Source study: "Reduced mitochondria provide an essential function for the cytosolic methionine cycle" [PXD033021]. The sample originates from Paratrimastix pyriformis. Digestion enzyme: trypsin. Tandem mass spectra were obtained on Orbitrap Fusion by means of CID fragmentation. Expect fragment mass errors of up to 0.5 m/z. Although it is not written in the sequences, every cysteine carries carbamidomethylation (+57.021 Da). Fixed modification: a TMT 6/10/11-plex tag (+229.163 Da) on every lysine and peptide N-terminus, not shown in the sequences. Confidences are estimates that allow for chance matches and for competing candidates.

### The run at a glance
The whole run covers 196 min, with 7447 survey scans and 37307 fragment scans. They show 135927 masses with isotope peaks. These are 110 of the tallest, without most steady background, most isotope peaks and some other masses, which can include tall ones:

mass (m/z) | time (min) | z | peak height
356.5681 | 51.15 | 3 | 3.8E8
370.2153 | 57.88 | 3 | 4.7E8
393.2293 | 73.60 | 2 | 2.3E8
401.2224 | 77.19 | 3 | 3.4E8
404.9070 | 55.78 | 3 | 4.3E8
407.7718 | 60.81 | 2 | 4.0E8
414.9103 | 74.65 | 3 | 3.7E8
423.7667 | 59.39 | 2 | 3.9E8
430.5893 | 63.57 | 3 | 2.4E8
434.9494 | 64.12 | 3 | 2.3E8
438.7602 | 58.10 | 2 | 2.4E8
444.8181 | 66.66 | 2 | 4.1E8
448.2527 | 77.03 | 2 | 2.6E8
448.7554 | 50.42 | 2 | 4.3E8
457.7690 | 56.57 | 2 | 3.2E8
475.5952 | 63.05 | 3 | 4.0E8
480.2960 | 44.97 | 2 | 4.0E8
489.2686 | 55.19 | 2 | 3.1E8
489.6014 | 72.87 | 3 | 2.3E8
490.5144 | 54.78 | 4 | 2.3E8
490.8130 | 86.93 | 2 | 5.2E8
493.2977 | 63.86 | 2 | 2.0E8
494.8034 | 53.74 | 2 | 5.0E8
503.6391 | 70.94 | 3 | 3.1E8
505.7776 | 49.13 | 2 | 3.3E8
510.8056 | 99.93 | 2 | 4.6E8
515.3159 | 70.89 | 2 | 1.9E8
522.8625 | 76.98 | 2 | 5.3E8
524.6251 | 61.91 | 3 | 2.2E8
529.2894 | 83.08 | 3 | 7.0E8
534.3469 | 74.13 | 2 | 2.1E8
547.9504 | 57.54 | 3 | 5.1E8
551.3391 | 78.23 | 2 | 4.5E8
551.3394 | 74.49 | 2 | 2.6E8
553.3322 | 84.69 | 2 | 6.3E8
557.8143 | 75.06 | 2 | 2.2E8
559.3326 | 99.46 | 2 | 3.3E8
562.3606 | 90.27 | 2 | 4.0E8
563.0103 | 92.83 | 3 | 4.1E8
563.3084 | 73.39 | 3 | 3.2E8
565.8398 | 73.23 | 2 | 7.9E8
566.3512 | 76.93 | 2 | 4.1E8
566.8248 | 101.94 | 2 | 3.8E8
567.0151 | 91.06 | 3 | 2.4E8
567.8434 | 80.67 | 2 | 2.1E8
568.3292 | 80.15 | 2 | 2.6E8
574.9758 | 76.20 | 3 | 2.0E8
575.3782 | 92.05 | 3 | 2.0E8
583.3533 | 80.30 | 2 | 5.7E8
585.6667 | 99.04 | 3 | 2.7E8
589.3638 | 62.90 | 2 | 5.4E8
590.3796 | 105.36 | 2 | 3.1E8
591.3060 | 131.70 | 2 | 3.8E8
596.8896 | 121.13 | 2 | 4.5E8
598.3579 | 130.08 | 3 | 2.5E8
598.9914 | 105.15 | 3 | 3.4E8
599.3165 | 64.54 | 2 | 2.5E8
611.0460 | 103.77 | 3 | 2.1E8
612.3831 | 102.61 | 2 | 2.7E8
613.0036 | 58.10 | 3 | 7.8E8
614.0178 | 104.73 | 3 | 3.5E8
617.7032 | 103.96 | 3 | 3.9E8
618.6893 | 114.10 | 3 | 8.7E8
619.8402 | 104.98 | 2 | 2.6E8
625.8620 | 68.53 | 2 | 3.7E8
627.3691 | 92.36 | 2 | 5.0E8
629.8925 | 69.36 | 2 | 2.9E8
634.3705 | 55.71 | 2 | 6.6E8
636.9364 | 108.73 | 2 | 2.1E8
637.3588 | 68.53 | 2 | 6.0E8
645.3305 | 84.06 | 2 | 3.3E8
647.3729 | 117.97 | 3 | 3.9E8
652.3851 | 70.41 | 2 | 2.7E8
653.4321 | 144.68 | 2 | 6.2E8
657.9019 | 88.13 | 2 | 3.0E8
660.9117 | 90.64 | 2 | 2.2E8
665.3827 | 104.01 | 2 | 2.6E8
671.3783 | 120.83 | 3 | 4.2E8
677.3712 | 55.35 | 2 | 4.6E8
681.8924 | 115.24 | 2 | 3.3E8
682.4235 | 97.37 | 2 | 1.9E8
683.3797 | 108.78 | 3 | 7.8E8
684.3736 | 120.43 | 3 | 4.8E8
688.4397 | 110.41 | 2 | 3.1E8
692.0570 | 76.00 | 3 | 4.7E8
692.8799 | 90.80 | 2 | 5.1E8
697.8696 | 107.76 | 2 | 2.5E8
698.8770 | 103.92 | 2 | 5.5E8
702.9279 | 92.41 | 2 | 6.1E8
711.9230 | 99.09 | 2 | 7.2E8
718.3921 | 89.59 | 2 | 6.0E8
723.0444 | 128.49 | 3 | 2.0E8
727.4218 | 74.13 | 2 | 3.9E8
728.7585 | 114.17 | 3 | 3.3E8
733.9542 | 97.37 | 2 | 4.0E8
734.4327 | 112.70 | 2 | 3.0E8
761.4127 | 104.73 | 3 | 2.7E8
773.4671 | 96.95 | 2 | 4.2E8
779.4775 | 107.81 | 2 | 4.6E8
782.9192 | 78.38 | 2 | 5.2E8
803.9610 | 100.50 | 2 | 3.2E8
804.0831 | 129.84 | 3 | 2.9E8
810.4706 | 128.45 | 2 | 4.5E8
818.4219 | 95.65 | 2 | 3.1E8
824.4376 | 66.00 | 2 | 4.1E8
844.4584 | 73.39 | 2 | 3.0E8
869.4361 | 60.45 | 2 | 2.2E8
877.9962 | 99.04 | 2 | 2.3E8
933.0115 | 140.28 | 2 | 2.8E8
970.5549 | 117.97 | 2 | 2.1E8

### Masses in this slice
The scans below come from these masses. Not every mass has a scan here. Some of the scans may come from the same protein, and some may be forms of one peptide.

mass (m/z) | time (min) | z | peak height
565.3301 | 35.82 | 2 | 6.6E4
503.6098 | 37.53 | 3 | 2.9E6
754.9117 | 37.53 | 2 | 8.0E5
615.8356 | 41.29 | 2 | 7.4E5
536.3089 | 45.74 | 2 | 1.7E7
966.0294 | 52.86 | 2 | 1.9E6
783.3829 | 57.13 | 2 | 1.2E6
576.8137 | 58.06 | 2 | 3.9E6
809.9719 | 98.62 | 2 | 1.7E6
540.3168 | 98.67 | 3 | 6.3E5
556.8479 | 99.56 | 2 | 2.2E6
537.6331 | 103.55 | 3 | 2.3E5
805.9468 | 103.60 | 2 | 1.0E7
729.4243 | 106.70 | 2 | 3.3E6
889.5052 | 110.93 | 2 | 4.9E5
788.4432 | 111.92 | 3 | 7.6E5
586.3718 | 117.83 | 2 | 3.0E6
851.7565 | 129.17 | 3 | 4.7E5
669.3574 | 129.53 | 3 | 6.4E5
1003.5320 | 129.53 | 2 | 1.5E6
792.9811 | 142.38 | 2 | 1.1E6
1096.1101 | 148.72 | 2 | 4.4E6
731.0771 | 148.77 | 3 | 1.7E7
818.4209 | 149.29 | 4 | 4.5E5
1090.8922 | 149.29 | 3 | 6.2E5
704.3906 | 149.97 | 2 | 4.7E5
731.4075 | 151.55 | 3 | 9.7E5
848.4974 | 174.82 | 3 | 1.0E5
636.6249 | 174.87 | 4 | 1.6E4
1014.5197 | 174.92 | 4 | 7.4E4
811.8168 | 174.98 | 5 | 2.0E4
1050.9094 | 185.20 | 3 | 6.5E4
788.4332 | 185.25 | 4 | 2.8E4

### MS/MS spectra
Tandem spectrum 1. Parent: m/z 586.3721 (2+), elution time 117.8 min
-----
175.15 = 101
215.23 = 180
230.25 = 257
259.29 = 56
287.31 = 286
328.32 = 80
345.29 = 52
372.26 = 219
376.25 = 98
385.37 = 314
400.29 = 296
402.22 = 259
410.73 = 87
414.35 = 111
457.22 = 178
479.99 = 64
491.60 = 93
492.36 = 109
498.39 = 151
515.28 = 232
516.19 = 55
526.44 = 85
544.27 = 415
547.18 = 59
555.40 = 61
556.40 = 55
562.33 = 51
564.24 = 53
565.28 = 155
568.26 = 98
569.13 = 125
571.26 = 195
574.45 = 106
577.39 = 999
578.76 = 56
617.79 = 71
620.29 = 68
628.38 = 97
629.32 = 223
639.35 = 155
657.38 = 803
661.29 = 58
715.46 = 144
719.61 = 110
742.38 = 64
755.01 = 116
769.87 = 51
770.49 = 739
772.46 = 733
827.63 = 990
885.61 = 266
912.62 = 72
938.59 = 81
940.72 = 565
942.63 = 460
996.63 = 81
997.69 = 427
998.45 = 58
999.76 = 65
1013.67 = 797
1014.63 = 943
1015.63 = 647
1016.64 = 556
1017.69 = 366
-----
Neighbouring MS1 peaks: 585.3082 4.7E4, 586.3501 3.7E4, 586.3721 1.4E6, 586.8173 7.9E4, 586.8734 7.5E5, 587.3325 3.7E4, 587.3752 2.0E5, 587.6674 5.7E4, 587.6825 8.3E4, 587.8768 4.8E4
Fragment assignments: y1 (175.15), a1 (259.29), b1 (287.31), y3-NH3 (328.32), y3 (345.29), a2 (372.26), b2 (400.29), y4 (402.22), b3 (457.22), y5-NH3 (498.39), y5 (515.28), b4-H2O (526.44), b4 (544.27), precursor-H2O²⁺ (577.39), y6 (628.38), b5-H2O (639.35), b5 (657.38), y7 (715.46), b6 (770.49), y8 (772.46), b7 (827.63), y9 (885.61), a8 (912.62), b8 (940.72), b9 (997.69)
Call: GLGSILGLGR (0.99)
From: Nuclear pore complex protein (PAPYR_2969, A0ABQ8UNH9)

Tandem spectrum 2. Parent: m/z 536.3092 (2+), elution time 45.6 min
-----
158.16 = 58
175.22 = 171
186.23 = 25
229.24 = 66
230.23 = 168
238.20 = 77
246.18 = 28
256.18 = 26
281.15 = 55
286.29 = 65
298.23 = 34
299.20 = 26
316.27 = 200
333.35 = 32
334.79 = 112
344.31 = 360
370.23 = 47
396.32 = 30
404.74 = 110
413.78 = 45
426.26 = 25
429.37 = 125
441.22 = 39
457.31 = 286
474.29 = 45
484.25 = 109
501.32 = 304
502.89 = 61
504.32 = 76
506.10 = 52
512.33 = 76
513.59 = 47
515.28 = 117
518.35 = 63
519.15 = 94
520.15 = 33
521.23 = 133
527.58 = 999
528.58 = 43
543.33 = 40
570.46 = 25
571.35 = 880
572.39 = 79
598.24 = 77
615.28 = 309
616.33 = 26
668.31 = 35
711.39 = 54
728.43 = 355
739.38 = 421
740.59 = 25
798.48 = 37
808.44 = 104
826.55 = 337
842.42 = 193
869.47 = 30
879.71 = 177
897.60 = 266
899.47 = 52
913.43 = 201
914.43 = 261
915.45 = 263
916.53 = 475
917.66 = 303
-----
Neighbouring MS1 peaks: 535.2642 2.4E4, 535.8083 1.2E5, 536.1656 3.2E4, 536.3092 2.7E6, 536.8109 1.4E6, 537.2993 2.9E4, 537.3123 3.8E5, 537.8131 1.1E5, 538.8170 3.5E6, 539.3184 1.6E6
Fragment assignments: y1-NH3 (158.16), y1 (175.22), y2-NH3 (229.24), y2 (246.18), a1 (316.27), y3 (333.35), b1 (344.31), a2 (429.37), b2 (457.31), y5-NH3 (484.25), y5 (501.32), precursor-H2O²⁺ (527.58), a3 (543.33), b3 (571.35), b3+i (572.39), y6-NH3 (598.24), y6 (615.28), y6+i (616.33), b4 (668.31), y7 (728.43), b5 (739.38), a6 (798.48), b6-H2O (808.44), b6 (826.55), b7-H2O (879.71), b7 (897.60)
Call: NINPASAR (0.99)
From: Aconitate hydratase, mitochondrial (PAPYR_5378, A0ABQ8UQ67)

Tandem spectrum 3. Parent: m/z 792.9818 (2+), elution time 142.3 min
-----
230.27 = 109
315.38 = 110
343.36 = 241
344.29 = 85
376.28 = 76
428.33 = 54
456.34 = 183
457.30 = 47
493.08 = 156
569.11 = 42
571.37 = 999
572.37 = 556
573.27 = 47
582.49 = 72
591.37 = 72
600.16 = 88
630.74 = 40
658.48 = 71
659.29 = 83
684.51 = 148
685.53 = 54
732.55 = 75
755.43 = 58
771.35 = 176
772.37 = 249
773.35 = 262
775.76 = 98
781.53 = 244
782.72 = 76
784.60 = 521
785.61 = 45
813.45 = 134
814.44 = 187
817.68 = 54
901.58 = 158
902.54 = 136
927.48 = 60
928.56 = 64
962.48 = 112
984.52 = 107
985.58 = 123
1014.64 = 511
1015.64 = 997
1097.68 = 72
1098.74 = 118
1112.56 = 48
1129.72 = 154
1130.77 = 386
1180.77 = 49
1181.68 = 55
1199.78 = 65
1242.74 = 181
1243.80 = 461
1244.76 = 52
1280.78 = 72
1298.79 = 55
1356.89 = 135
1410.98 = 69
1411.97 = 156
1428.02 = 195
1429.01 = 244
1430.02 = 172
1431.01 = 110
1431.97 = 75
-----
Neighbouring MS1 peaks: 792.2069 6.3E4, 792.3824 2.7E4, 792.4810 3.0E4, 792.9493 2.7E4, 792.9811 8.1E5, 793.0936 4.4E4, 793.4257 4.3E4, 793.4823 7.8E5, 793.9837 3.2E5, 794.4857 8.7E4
Fragment assignments: a1 (315.38), b1 (343.36), a2 (428.33), b2 (456.34), b2+i (457.30), b3 (571.37), y6 (658.48), b4 (684.51), b4+i (685.53), y7-NH3 (755.43), y7 (772.37), b5 (813.45), y8 (901.58), b6 (927.48), b7 (984.52), y9 (1014.64), b8 (1097.68), y10-NH3 (1112.56), y10 (1129.72), b9-H2O (1180.77), b9-NH3 (1181.68), y11 (1242.74), b10-NH3 (1280.78), b11 (1410.98)
Call: LLDIENGLTVLR (0.99)
From: Nuclear pore complex protein (PAPYR_2969, A0ABQ8UNH9)

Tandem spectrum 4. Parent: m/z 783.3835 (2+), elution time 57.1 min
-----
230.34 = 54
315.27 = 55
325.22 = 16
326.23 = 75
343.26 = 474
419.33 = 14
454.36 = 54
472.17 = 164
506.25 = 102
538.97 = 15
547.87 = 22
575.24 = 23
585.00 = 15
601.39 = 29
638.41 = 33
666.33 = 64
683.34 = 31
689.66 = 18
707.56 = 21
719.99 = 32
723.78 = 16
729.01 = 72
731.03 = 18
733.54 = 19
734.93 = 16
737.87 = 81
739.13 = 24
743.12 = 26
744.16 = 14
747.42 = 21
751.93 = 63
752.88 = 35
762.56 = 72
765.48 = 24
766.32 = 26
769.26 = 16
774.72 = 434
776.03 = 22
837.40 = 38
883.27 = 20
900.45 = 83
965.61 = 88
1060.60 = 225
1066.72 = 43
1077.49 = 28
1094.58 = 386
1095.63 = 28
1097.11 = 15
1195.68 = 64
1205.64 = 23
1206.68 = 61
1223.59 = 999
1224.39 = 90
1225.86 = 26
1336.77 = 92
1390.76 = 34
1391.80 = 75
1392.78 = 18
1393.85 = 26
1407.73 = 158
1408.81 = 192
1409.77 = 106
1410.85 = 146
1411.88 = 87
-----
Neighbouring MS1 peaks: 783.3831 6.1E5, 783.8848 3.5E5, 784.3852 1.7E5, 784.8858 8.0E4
Fragment assignments: a1 (315.27), y3-H2O (325.22), y3-NH3 (326.23), y3 or b1 (343.26), y4-H2O (454.36), y4 (472.17), b2 (506.25), y5 (601.39), a3 (638.41), b3 (666.33), b4-H2O (762.56), precursor-H2O²⁺ (774.72), b5 (837.40), y8-NH3 (883.27), y8 (900.45), b6 (965.61), y9 (1060.60), b7-NH3 (1077.49), b7 (1094.58), b7+i (1095.63), a8 (1195.68), y10 (1223.59), y10+i (1224.39), b10 (1391.80), b10+i (1392.78)
Call: LYCNGQEEPAR (0.99)
From: Nuclear pore complex protein (PAPYR_2969, A0ABQ8UNH9)

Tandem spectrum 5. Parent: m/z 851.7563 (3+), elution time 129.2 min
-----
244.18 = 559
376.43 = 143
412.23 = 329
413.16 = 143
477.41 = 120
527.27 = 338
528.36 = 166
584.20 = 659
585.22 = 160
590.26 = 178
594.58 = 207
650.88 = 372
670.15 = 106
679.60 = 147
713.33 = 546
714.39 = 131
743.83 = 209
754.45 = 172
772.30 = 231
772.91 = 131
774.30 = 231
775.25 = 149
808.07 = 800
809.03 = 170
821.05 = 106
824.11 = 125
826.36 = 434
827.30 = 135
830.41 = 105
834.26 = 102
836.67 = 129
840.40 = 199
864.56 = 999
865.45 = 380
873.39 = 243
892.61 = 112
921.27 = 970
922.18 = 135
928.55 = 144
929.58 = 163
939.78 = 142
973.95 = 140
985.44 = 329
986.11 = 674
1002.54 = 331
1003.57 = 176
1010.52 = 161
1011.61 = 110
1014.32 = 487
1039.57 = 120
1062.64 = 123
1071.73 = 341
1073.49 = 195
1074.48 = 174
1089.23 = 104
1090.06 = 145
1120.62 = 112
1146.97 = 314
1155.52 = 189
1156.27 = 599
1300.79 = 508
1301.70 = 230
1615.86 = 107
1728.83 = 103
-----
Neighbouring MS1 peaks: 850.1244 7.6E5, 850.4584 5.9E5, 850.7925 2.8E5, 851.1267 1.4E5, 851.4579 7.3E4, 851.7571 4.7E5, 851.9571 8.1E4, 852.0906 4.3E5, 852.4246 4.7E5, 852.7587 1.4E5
Fragment assignments: y2 (244.18), y4 (412.23), y5 (527.27), y6 (584.20), y6+i (585.22), b12²⁺ (650.88), b13²⁺ (679.60), y7 (713.33), y7+i (714.39), b14²⁺ (743.83), b15²⁺ (772.30), b6 (774.30), b6+i (775.25), b16²⁺ (808.07), y8 (826.36), y8+i (827.30), b17²⁺ (864.56), b7 (873.39), b18²⁺ (921.27), b19²⁺ (985.44), b8 (1002.54), b8+i (1003.57), y10 (1010.52), y10+i (1011.61), b20²⁺ (1014.32), b21-H2O²⁺ (1062.64), b21²⁺ (1071.73), b9 (1073.49), b23²⁺ (1155.52), b12 (1300.79), b12+i (1301.70)
Call: TEGGAEVEAGGLGEGALLEGDPAPQ (0.99)
From: Nuclear pore complex protein (PAPYR_2969, A0ABQ8UNH9)

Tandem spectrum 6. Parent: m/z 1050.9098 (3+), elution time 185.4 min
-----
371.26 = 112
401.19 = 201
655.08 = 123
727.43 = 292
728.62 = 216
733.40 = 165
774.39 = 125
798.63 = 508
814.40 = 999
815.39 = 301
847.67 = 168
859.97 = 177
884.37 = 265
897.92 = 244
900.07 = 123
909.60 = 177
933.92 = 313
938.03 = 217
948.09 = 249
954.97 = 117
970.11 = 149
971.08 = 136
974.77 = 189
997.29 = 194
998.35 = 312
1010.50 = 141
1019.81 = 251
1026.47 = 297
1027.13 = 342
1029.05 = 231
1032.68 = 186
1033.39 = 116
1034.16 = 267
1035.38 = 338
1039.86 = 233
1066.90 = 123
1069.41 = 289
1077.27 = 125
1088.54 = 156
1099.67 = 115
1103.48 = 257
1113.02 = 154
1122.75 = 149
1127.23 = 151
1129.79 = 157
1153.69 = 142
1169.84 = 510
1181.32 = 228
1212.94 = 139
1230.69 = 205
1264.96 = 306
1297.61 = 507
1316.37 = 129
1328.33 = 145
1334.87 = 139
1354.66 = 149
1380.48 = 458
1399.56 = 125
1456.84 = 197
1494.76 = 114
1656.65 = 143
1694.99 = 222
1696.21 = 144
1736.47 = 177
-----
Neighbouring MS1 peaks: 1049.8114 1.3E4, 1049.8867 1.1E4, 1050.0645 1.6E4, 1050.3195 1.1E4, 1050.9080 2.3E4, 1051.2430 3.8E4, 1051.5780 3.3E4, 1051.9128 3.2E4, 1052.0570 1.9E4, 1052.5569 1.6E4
Fragment assignments: y3 (401.19), y6 (727.43), b13²⁺ (798.63), y7 (814.40), y7+i (815.39), b16²⁺ (933.92), y9 or b8 (998.35), y18²⁺ (1019.81), b17²⁺ (1026.47), y19²⁺ or b18²⁺ (1077.27), y10 (1099.67), b19-H2O²⁺ (1103.48), b19²⁺ (1113.02), b21²⁺ (1212.94), b11 (1354.66), y12 (1399.56), y13 (1456.84), b14 (1694.99)
Call: EAAQQALGDIQQLVGNWTALSPTQIIR (0.90)
From: Nuclear pore complex protein (PAPYR_2969, A0ABQ8UNH9)

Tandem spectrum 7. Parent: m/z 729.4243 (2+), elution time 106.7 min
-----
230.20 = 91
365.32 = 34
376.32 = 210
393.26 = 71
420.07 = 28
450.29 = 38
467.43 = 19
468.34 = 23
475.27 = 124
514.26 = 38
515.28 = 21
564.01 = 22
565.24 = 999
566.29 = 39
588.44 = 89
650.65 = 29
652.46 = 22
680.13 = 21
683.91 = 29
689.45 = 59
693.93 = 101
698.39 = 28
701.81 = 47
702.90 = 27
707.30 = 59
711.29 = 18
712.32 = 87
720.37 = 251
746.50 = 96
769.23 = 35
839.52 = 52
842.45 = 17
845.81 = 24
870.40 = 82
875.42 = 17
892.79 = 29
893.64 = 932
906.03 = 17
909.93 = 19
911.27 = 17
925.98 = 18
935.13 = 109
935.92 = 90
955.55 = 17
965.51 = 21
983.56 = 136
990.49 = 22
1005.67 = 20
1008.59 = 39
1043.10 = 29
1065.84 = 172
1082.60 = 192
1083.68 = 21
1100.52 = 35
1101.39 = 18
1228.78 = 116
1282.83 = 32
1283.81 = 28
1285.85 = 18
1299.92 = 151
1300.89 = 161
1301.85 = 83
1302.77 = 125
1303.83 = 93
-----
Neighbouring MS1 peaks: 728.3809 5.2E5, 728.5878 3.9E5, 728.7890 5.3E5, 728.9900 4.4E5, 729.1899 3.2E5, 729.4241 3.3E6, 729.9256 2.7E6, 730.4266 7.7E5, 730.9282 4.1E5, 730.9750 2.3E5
Fragment assignments: a1 (365.32), y1 (376.32), b1 (393.26), b2 (450.29), y2 (475.27), b3 (565.24), b3+i (566.29), y3 (588.44), y4 (689.45), b4 (712.32), precursor-H2O²⁺ (720.37), y5 (746.50), b5 (769.23), b6 (870.40), y6 (893.64), b7-H2O (965.51), b7 (983.56), y7-H2O (990.49), y7 (1008.59), b8 (1082.60), b8+i (1083.68)
Call: YGDFGTLVK (0.99)
From: Nuclear pore complex protein (PAPYR_2969, A0ABQ8UNH9)

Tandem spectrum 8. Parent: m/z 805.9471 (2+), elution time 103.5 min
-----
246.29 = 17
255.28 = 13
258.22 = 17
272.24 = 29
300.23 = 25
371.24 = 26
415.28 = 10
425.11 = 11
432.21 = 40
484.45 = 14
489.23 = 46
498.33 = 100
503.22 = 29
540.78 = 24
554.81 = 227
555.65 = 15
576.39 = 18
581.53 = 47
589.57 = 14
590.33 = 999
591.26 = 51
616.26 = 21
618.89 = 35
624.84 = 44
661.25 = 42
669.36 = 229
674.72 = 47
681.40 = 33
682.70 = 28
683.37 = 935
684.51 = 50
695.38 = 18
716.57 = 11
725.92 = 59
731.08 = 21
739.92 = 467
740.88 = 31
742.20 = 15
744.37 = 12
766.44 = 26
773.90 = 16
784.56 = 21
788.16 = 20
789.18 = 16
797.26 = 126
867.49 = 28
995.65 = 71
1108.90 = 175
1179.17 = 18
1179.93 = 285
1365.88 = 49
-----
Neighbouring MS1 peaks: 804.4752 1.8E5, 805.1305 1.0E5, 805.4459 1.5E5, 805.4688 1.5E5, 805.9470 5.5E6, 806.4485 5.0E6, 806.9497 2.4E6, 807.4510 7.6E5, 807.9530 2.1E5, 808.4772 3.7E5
Fragment assignments: y2 (246.29), y3 (432.21), b7²⁺ (498.33), y4 (503.22), b8²⁺ (554.81), b3 (581.53), b9²⁺ (590.33), y5 (616.26), b10²⁺ (683.37), b11²⁺ (739.92), b5 (766.44), precursor-H2O²⁺ (797.26), b6 (867.49), b7 (995.65), b8 (1108.90), b9 (1179.93), b10 (1365.88)
Call: HTLNATQIAWIN (0.99)
From: Aconitate hydratase, mitochondrial (PAPYR_5378, A0ABQ8UQ67)

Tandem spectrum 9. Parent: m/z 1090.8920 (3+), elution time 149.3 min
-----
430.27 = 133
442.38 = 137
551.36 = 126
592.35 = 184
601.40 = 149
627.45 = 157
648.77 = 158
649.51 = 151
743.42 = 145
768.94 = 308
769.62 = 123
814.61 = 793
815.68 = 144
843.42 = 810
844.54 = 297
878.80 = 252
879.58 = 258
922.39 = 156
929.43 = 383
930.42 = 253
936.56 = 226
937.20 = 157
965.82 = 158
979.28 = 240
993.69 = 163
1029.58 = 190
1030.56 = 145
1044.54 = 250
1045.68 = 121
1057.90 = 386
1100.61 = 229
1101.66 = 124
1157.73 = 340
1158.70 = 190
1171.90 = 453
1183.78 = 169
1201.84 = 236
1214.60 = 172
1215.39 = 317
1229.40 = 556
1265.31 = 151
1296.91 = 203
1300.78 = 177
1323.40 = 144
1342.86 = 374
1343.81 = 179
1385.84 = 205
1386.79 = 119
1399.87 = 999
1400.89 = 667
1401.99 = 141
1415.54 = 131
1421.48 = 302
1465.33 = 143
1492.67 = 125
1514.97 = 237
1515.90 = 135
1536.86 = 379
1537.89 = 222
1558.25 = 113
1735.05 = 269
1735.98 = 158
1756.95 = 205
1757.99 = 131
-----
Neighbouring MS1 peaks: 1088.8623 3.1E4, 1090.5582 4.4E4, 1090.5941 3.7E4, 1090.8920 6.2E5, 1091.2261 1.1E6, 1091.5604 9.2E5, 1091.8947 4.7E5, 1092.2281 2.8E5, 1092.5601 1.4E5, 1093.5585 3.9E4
Fragment assignments: y4 (430.27), b2 (442.38), b4 (627.45), y7 (743.42), y15²⁺ (768.94), y8 (814.61), y8+i (815.68), b6 (843.42), b6+i (844.54), y9 (929.43), y9+i (930.42), b15²⁺ (936.56), y19²⁺ (979.28), b17²⁺ (993.69), b7 (1029.58), b7+i (1030.56), y10 (1044.54), y10+i (1045.68), b18²⁺ (1057.90), b8 (1100.61), b8+i (1101.66), y11 (1157.73), y11+i (1158.70), b20²⁺ (1171.90), b9-H2O (1183.78), b9 (1201.84), y23²⁺ (1214.60), b21²⁺ (1229.40), b10-H2O (1296.91), y13 (1342.86), y13+i (1343.81), b11 (1385.84), b11+i (1386.79), y14 (1399.87), y14+i (1400.89), y27²⁺ (1415.54), b25²⁺ (1421.48), b27²⁺ (1492.67), b12 (1514.97), b12+i (1515.90), y15 (1536.86), y15+i (1537.89), b14 (1735.05), b14+i (1735.98), y17 (1756.95), y17+i (1757.99)
Call: IVNATDWATLAEGYHGGQLDDAALEAALR (0.99)
From: Nuclear pore complex protein (PAPYR_2969, A0ABQ8UNH9)

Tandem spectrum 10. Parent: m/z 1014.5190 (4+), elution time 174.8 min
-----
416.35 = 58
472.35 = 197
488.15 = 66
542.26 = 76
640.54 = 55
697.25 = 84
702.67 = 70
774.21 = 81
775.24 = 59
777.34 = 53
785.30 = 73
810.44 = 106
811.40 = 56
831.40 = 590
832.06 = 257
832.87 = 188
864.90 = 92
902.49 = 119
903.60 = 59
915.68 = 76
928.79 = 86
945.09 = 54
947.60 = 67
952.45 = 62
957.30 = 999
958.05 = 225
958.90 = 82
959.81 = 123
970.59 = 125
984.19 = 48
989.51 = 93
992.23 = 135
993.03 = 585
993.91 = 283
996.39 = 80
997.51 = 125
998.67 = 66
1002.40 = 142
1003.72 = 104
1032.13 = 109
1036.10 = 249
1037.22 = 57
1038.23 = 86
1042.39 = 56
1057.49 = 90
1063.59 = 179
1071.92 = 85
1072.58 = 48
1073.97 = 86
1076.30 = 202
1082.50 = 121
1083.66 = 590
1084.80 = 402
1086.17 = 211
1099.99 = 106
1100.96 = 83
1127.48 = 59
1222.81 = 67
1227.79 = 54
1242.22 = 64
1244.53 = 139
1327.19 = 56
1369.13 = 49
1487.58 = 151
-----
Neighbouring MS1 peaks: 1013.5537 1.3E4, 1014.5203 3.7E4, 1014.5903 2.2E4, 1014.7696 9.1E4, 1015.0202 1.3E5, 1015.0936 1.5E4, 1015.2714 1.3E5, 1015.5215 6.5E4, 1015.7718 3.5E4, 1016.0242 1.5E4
Fragment assignments: y5²⁺ (416.35), b2 (472.35), b4 (640.54), b6 (810.44), b6+i (811.40), y5 (831.40), y15²⁺ (957.30), b7 (970.59), b17-H2O²⁺ (984.19), b17²⁺ (993.03), y7-H2O (997.51), y17²⁺ (1036.10), y18²⁺ or b19²⁺ (1071.92), b8 (1083.66), b8+i (1084.80), y19²⁺ (1099.99)
Call: EIPAGICLPPYEGTEGASAPDFPLAWAALPDQDK (0.90)
From: Nuclear pore complex protein (PAPYR_2969, A0ABQ8UNH9)

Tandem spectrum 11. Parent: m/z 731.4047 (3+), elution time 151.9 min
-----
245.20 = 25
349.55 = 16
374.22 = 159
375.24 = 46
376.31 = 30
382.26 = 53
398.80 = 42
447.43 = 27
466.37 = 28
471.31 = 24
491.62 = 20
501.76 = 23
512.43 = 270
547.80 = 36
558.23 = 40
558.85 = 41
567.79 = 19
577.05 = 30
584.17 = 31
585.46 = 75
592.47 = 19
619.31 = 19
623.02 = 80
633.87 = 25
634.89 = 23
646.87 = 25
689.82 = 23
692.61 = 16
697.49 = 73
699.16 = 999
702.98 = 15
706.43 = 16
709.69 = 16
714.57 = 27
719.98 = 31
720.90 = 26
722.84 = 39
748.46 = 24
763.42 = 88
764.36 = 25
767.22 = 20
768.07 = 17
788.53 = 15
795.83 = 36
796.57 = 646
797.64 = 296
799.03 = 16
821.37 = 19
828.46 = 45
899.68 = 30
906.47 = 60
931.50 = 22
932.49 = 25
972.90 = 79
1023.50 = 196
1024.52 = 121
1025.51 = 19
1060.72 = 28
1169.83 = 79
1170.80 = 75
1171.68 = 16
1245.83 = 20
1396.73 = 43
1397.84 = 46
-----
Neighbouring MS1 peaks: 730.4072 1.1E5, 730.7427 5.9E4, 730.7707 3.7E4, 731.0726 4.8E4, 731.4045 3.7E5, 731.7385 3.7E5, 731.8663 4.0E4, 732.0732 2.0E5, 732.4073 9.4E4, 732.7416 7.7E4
Fragment assignments: y6²⁺ (382.26), b2 (471.31), y8²⁺ (512.43), b8²⁺ (585.46), b9²⁺ (633.87), y11-H2O²⁺ (689.82), b4 (697.49), y11²⁺ (699.16), y12²⁺ (748.46), y6 (763.42), y6+i (764.36), b5 (796.57), b5+i (797.64), y8 (1023.50), y8+i (1024.52), b8 (1169.83), y11 (1396.73), y11+i (1397.84)
Call: LQLLVPFQ(deam)PYPQEAYR (0.90)
From: Aconitate hydratase, mitochondrial (PAPYR_5378, A0ABQ8UQ67)

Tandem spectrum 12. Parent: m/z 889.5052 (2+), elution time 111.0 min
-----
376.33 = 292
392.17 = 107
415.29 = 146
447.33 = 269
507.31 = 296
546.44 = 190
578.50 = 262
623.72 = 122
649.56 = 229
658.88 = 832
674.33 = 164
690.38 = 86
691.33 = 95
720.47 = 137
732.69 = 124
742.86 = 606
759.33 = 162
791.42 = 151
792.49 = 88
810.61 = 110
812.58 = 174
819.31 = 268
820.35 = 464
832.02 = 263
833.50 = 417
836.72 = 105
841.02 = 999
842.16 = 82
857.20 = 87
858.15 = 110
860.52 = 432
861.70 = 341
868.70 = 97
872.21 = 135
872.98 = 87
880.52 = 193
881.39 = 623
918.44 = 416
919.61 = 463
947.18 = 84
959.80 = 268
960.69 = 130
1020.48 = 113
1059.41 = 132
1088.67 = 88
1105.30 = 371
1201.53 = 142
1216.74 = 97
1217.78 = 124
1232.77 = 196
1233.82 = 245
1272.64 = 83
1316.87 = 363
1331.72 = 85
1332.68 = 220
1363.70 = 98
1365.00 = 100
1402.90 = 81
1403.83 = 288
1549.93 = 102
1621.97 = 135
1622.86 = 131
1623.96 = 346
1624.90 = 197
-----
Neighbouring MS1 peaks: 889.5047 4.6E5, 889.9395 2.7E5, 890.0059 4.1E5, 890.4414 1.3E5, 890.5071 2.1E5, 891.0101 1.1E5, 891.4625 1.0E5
Fragment assignments: y1 (376.33), b2 (415.29), y2 (447.33), y3 (546.44), y4 (674.33), b4 (690.38), a5 (791.42), b5 (819.31), y5 (860.52), precursor-H2O²⁺ (880.52), precursor-NH3²⁺ (881.39), b6 (918.44), y7 (1088.67), y8 (1216.74), b8 (1232.77), b9 (1331.72), y9 (1363.70)
Call: GQFQEVWQVAK (0.99)
From: Aconitate hydratase, mitochondrial (PAPYR_5378, A0ABQ8UQ67)

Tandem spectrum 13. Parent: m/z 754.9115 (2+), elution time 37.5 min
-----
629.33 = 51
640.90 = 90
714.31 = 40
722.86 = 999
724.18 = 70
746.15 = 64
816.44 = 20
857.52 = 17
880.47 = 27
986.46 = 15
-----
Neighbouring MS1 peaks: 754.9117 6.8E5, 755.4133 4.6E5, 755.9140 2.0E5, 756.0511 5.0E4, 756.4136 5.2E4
Fragment assignments: b3 (629.33), precursor-H2O²⁺ (746.15), b5 (857.52), y5 (880.47), b6 (986.46)
Call: RQDVEEM(ox)K (0.90)
From: Aconitate hydratase, mitochondrial (PAPYR_5378, A0ABQ8UQ67)

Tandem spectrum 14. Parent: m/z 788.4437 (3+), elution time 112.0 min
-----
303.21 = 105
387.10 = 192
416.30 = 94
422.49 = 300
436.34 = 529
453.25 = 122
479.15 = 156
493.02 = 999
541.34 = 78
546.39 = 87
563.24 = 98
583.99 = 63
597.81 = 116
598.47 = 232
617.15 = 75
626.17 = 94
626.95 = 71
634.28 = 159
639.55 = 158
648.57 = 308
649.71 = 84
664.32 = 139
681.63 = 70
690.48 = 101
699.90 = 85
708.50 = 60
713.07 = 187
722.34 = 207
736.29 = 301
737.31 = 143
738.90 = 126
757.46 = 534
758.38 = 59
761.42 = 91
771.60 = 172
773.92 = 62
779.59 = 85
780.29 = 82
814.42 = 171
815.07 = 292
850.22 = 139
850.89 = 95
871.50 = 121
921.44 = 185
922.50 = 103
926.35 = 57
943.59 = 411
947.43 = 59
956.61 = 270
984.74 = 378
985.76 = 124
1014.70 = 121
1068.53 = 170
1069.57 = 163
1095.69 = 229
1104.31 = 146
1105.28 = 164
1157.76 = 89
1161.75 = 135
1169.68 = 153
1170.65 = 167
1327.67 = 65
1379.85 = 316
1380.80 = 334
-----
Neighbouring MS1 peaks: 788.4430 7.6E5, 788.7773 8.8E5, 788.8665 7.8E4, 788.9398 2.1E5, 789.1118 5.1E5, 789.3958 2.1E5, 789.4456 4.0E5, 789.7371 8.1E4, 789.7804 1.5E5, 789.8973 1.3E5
Fragment assignments: b3²⁺ (387.10), b4²⁺ (436.34), y3 (453.25), b5²⁺ (493.02), b6²⁺ (541.34), b8²⁺ (648.57), y12²⁺ (690.48), b9-H2O²⁺ (713.07), b9²⁺ (722.34), y6 (736.29), y6+i (737.31), b10²⁺ (757.46), b11²⁺ (814.42), b4 (871.50), y8 (921.44), y8+i (922.50), b5 (984.74), b5+i (985.76), y9 (1068.53), y10 (1169.68), y12 (1379.85), y12+i (1380.80)
Call: KQGVLPLTFANPADYDR (0.99)
From: Aconitate hydratase, mitochondrial (PAPYR_5378, A0ABQ8UQ67)

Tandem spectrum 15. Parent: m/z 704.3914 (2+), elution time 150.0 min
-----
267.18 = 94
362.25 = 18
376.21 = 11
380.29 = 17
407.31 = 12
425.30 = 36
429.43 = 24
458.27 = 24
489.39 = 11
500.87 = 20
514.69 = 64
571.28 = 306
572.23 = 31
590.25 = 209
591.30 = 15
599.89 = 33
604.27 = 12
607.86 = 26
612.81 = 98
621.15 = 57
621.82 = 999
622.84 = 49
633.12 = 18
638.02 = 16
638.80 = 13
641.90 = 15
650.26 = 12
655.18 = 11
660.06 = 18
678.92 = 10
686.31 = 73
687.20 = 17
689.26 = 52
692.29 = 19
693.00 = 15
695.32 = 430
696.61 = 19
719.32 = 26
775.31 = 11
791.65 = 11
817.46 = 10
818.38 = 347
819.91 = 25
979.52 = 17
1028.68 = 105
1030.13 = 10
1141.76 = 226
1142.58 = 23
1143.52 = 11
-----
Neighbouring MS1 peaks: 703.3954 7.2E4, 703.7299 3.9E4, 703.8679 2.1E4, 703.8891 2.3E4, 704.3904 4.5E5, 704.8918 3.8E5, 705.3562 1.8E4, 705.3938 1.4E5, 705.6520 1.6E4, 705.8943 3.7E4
Fragment assignments: y2 (267.18), b2 (429.43), y5 (590.25), y5+i (591.30), b4 (689.26), precursor-H2O²⁺ (695.32), y6 (719.32), b5 (818.38), b7 (1028.68), b8 (1141.76), b8+i (1142.58)
Call: AQPYEPLLTF (0.99)
From: Nuclear pore complex protein (PAPYR_2969, A0ABQ8UNH9)

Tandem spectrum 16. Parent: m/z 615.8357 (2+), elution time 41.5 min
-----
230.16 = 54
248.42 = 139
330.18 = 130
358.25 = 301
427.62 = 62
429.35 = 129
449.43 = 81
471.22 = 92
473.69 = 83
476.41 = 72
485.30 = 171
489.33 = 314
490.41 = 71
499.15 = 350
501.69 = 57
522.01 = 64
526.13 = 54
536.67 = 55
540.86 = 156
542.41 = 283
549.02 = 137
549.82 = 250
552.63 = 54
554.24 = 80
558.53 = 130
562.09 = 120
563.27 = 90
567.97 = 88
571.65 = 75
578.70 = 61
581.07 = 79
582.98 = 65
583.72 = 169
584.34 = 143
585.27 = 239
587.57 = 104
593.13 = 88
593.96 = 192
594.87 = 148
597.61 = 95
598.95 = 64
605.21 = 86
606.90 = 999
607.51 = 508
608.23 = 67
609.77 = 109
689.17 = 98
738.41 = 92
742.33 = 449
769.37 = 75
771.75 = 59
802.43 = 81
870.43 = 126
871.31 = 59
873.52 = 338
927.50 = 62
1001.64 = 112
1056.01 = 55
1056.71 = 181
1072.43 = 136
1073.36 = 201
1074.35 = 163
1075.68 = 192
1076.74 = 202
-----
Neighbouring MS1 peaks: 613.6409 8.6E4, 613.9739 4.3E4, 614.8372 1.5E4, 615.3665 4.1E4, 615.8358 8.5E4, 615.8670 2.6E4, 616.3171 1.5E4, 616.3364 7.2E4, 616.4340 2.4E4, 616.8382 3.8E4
Fragment assignments: b1 (358.25), b2 (429.35), y4 (489.33), y4+i (490.41), b3 (542.41), precursor-H2O²⁺ (606.90), b5 (742.33), y7 (802.43), b6 (870.43), b6+i (871.31), y8 (873.52), b7 (927.50), b8 (1056.71)
Call: QALAEQGER (0.99)
From: Nuclear pore complex protein (PAPYR_2969, A0ABQ8UNH9)

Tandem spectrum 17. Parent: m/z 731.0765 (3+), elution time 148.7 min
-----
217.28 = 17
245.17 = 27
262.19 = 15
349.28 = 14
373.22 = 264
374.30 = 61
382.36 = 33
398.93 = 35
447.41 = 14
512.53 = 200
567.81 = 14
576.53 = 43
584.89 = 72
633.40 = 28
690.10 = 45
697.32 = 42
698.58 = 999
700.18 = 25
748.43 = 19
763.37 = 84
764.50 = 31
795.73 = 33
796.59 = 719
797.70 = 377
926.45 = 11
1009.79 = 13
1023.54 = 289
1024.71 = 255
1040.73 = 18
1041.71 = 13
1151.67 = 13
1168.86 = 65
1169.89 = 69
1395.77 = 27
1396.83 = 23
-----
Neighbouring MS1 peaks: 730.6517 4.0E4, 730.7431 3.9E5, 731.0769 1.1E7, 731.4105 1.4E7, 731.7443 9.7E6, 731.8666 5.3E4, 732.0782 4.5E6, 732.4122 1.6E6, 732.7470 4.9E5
Against scan 11, this peptide measures about 0.98 Da lighter. The peaks in common include scan 11's b4, b5, b9²⁺, y6, y6²⁺, y8 and y8²⁺.
Fragment assignments: y6-H2O²⁺ (373.22), y6²⁺ (382.36), b5²⁺ (398.93), y8²⁺ (512.53), b8²⁺ (584.89), b9²⁺ (633.40), b4 (697.32), y11²⁺ (698.58), y6 (763.37), y6+i (764.50), b5 (796.59), b5+i (797.70), y7 (926.45), y8 (1023.54), b7 (1040.73), b7+i (1041.71), b8 (1168.86), y11 (1395.77), y11+i (1396.83)
Call: LQLLVPFQPYPQEAYR (0.90)
From: Aconitate hydratase, mitochondrial (PAPYR_5378, A0ABQ8UQ67)

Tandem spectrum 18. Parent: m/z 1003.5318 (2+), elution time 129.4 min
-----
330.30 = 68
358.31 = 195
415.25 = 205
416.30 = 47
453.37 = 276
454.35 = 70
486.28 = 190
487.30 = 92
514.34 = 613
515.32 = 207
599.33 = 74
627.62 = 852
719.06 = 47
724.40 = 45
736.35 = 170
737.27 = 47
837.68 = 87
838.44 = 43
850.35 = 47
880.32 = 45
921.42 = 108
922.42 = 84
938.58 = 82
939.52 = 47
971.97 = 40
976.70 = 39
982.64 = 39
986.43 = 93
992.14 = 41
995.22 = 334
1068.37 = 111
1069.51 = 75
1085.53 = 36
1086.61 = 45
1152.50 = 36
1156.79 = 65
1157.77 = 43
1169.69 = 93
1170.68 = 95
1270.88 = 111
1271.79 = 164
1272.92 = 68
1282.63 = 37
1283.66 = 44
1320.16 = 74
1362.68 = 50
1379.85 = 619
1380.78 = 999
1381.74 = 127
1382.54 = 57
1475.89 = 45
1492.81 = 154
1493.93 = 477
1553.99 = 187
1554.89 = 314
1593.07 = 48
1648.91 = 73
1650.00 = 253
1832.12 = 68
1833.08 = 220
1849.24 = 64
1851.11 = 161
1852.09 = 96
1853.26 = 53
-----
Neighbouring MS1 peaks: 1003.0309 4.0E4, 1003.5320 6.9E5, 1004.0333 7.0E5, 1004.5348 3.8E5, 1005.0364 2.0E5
Compared with scan 14, this peptide measures about 357.26 Da lighter. Shared peaks include scan 14's y3, y6, y8, y9, y10 and y12. Moved by the same mass: scan 14's b4 to 514.34 (b3 here), b5 to 627.62 (b4 here).
Fragment assignments: a1 (330.30), b1 (358.31), b2 (415.25), b2+i (416.30), y3 (453.37), y3+i (454.35), a3 (486.28), b3 (514.34), b3+i (515.32), a4 (599.33), b4 (627.62), b5 (724.40), y6 (736.35), y6+i (737.27), b6 (837.68), y7 (850.35), y8 (921.42), b7 (938.58), b7+i (939.52), y9 (1068.37), y9+i (1069.51), b8 (1085.53), y10-NH3 (1152.50), b9 (1156.79), b9+i (1157.77), y10 (1169.69), b10 (1270.88), y11 (1282.63), y12-NH3 (1362.68), y12 (1379.85), y13-NH3 (1475.89), y13 (1492.81), b13 (1553.99), y15 (1648.91), b15 (1832.12)
Call: QGVLPLTFANPADYDR (0.99)
From: Aconitate hydratase, mitochondrial (PAPYR_5378, A0ABQ8UQ67)

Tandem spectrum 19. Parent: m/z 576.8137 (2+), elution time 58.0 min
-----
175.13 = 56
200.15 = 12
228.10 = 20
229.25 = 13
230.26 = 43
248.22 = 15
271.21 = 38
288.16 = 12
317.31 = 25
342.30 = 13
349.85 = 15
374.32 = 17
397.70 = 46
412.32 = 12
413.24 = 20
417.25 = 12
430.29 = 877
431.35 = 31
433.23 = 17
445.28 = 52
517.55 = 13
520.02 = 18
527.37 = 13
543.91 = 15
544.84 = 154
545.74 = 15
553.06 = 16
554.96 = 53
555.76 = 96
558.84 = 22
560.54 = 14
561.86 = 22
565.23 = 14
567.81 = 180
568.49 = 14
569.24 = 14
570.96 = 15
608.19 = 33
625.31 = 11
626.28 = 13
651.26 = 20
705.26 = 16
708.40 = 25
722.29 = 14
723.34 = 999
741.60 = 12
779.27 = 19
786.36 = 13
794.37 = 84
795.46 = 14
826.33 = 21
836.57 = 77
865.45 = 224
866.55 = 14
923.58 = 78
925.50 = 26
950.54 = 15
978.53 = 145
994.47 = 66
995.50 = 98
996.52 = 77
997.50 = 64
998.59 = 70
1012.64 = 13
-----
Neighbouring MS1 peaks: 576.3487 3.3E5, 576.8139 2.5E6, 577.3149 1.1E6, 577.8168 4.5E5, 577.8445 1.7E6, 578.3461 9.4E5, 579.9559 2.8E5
Fragment assignments: y1 (175.13), y2-NH3 (271.21), b1 (317.31), y4-NH3 (413.24), y4 (430.29), y4+i (431.35), b3 (445.28), precursor-H2O²⁺ (567.81), b4 (608.19), y6 (708.40), b5 (723.34), b6 (794.37), b6+i (795.46), y8 (836.57), b7 (865.45), b7+i (866.55), b8 (978.53)
Call: SGAYDAALR (0.99)
From: Nuclear pore complex protein (PAPYR_2969, A0ABQ8UNH9)

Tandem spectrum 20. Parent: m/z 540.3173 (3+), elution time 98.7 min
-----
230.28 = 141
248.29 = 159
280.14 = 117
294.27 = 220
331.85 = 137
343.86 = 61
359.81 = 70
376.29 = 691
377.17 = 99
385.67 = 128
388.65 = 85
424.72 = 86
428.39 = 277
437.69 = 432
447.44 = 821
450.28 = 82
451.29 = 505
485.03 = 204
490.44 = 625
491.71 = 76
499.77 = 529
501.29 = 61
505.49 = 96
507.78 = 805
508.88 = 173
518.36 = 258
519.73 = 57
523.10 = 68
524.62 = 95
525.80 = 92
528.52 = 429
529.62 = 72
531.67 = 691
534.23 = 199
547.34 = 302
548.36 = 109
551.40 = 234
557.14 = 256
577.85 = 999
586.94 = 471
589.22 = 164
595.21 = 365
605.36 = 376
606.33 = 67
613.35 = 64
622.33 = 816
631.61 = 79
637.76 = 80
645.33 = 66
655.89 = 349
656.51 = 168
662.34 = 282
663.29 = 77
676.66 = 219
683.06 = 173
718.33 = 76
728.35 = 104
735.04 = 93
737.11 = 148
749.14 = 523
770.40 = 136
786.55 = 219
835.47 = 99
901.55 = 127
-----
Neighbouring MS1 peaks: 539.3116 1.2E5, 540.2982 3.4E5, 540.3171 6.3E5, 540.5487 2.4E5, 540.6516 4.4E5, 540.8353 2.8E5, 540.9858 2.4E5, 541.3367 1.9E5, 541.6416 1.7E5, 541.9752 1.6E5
Fragment assignments: y5²⁺ (359.81), y1 (376.29), y1+i (377.17), b5²⁺ (385.67), y2 (447.44), b6²⁺ (451.29), y3-NH3 (501.29), b7²⁺ (507.78), y3 (518.36), b8²⁺ (551.40), b9-H2O²⁺ (577.85), b9²⁺ (586.94), y4 (605.36), y4+i (606.33), b10-H2O²⁺ (613.35), b10²⁺ (622.33), b4 (656.51), y5 (718.33), b5 (770.40), b6 (901.55)
Call: NIAQNMLSAAK (0.99)
From: Aconitate hydratase, mitochondrial (PAPYR_5378, A0ABQ8UQ67)

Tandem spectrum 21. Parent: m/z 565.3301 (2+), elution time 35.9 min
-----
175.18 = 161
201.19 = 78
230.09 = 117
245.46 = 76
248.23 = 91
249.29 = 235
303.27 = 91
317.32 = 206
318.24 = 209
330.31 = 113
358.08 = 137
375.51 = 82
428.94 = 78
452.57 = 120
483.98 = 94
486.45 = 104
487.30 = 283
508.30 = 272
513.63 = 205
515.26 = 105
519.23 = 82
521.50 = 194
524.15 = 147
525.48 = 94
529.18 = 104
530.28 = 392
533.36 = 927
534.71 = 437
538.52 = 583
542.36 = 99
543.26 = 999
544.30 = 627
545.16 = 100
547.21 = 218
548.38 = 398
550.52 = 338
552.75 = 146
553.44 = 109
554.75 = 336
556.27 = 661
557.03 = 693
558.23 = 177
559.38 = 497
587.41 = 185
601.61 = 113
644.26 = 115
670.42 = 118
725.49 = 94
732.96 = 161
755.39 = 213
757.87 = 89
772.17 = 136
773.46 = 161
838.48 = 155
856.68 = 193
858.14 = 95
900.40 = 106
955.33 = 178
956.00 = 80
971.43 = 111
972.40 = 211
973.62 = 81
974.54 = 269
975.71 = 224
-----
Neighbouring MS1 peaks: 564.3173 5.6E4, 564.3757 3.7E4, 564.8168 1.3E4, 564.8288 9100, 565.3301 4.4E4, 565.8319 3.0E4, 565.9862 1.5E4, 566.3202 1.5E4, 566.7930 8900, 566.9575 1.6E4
Fragment assignments: y1 (175.18), a1 (330.31), b1 (358.08), b2 (486.45), y5 (543.26), precursor-H2O²⁺ (556.27), a3 (559.38), b3 (587.41), y6 (644.26), b5 (755.39), b6-H2O (838.48), b7 (955.33)
Call: QQTPATVR (0.70)
From: Histone-binding protein RBBP7 (PAPYR_9920, A0ABQ8U756), if the peptide is right

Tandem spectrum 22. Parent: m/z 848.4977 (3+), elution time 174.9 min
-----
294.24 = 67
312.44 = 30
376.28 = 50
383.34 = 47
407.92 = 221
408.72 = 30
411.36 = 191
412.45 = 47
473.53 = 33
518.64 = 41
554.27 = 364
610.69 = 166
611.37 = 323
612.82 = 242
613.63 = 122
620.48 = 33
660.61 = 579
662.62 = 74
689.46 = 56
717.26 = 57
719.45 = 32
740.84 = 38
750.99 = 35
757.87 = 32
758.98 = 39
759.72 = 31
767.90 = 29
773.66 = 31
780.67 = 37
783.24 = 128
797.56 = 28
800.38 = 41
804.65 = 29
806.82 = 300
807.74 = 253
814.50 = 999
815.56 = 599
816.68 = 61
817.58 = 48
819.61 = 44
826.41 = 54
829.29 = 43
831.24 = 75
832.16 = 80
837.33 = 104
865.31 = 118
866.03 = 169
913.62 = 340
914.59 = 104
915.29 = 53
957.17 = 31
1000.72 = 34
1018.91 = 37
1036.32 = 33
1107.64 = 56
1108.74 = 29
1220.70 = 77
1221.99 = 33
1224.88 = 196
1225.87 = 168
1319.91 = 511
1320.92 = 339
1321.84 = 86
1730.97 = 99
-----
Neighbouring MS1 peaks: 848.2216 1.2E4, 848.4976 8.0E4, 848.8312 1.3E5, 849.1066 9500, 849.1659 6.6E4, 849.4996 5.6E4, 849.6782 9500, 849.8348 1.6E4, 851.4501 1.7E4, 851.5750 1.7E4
Fragment assignments: y1 (376.28), y5²⁺ (407.92), b8²⁺ (554.27), b9²⁺ (610.69), y9²⁺ (612.82), y3 (620.48), b10²⁺ (660.61), y10²⁺ (662.62), b12²⁺ (759.72), y5-NH3 (797.56), b13-H2O²⁺ (806.82), y5 (814.50), y5+i (815.56), b14²⁺ (865.31), y6 (913.62), y6+i (914.59), b8 (1107.64), b8+i (1108.74), b9 (1220.70), y9 (1224.88), y9+i (1225.87), b10 (1319.91), b10+i (1320.92)
Call: LYGALCEALVPTLVPPLMK (0.99)
From: Exportin 5 (PAPYR_5559, A0ABQ8UH65)

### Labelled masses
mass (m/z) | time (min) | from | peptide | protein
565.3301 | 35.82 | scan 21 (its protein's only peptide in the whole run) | QQTPATVR (uncertain) | Histone-binding protein RBBP7 (A0ABQ8U756), if the peptide is right (rests on one peptide)
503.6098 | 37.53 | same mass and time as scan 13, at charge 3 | RQDVEEM(ox)K | Aconitate hydratase, mitochondrial (A0ABQ8UQ67)
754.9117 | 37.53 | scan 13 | RQDVEEM(ox)K | Aconitate hydratase, mitochondrial (A0ABQ8UQ67)
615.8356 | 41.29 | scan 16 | QALAEQGER | Nuclear pore complex protein (A0ABQ8UNH9)
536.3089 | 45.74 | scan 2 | NINPASAR | Aconitate hydratase, mitochondrial (A0ABQ8UQ67)
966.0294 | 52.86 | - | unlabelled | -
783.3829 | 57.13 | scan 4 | LYCNGQEEPAR | Nuclear pore complex protein (A0ABQ8UNH9)
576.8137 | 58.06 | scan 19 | SGAYDAALR | Nuclear pore complex protein (A0ABQ8UNH9)
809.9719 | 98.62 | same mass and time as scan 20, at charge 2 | NIAQNMLSAAK | Aconitate hydratase, mitochondrial (A0ABQ8UQ67)
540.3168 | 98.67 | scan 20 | NIAQNMLSAAK | Aconitate hydratase, mitochondrial (A0ABQ8UQ67)
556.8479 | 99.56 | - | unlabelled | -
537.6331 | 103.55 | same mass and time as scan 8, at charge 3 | HTLNATQIAWIN | Aconitate hydratase, mitochondrial (A0ABQ8UQ67)
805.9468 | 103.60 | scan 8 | HTLNATQIAWIN | Aconitate hydratase, mitochondrial (A0ABQ8UQ67)
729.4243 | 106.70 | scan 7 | YGDFGTLVK | Nuclear pore complex protein (A0ABQ8UNH9)
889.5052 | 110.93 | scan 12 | GQFQEVWQVAK | Aconitate hydratase, mitochondrial (A0ABQ8UQ67)
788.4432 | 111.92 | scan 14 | KQGVLPLTFANPADYDR | Aconitate hydratase, mitochondrial (A0ABQ8UQ67)
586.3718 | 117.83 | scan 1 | GLGSILGLGR | Nuclear pore complex protein (A0ABQ8UNH9)
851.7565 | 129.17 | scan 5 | TEGGAEVEAGGLGEGALLEGDPAPQ | Nuclear pore complex protein (A0ABQ8UNH9)
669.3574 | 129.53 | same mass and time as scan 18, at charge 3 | QGVLPLTFANPADYDR | Aconitate hydratase, mitochondrial (A0ABQ8UQ67)
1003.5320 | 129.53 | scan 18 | QGVLPLTFANPADYDR | Aconitate hydratase, mitochondrial (A0ABQ8UQ67)
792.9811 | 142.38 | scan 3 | LLDIENGLTVLR | Nuclear pore complex protein (A0ABQ8UNH9)
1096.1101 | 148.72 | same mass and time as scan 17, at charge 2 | LQLLVPFQPYPQEAYR | Aconitate hydratase, mitochondrial (A0ABQ8UQ67)
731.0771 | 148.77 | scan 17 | LQLLVPFQPYPQEAYR | Aconitate hydratase, mitochondrial (A0ABQ8UQ67)
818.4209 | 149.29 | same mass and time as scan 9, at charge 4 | IVNATDWATLAEGYHGGQLDDAALEAALR | Nuclear pore complex protein (A0ABQ8UNH9)
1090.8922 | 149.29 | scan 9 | IVNATDWATLAEGYHGGQLDDAALEAALR | Nuclear pore complex protein (A0ABQ8UNH9)
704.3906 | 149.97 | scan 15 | AQPYEPLLTF | Nuclear pore complex protein (A0ABQ8UNH9)
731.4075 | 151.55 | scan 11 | LQLLVPFQ(deam)PYPQEAYR | Aconitate hydratase, mitochondrial (A0ABQ8UQ67)
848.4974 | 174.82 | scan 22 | LYGALCEALVPTLVPPLMK | Exportin 5 (A0ABQ8UH65)
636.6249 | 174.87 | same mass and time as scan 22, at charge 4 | LYGALCEALVPTLVPPLMK | Exportin 5 (A0ABQ8UH65)
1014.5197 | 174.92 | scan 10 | EIPAGICLPPYEGTEGASAPDFPLAWAALPDQDK | Nuclear pore complex protein (A0ABQ8UNH9)
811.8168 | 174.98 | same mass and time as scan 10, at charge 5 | EIPAGICLPPYEGTEGASAPDFPLAWAALPDQDK | Nuclear pore complex protein (A0ABQ8UNH9)
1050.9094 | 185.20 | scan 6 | EAAQQALGDIQQLVGNWTALSPTQIIR | Nuclear pore complex protein (A0ABQ8UNH9)
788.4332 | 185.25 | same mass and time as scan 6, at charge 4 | EAAQQALGDIQQLVGNWTALSPTQIIR | Nuclear pore complex protein (A0ABQ8UNH9)

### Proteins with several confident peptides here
- Scans 1, 3, 4, 5, 6, 7, 9, 10, 15, 16 and 19: 11 peptides of Nuclear pore complex protein (PAPYR_2969, A0ABQ8UNH9). These scans cover residues 75-108, 229-238, 378-387, 568-578, 664-672, 909-917, 922-930, 1057-1068, 1111-1137, 1219-1247 and 1369-1393 of its 1393 residues.
- Scans 2, 8, 11, 12, 13, 14, 17, 18 and 20: 8 peptides of Aconitate hydratase, mitochondrial (PAPYR_5378, A0ABQ8UQ67). These scans cover residues 437-444, 541-564, 596-606, 633-643, 696-712 and 751-762 of its 780 residues.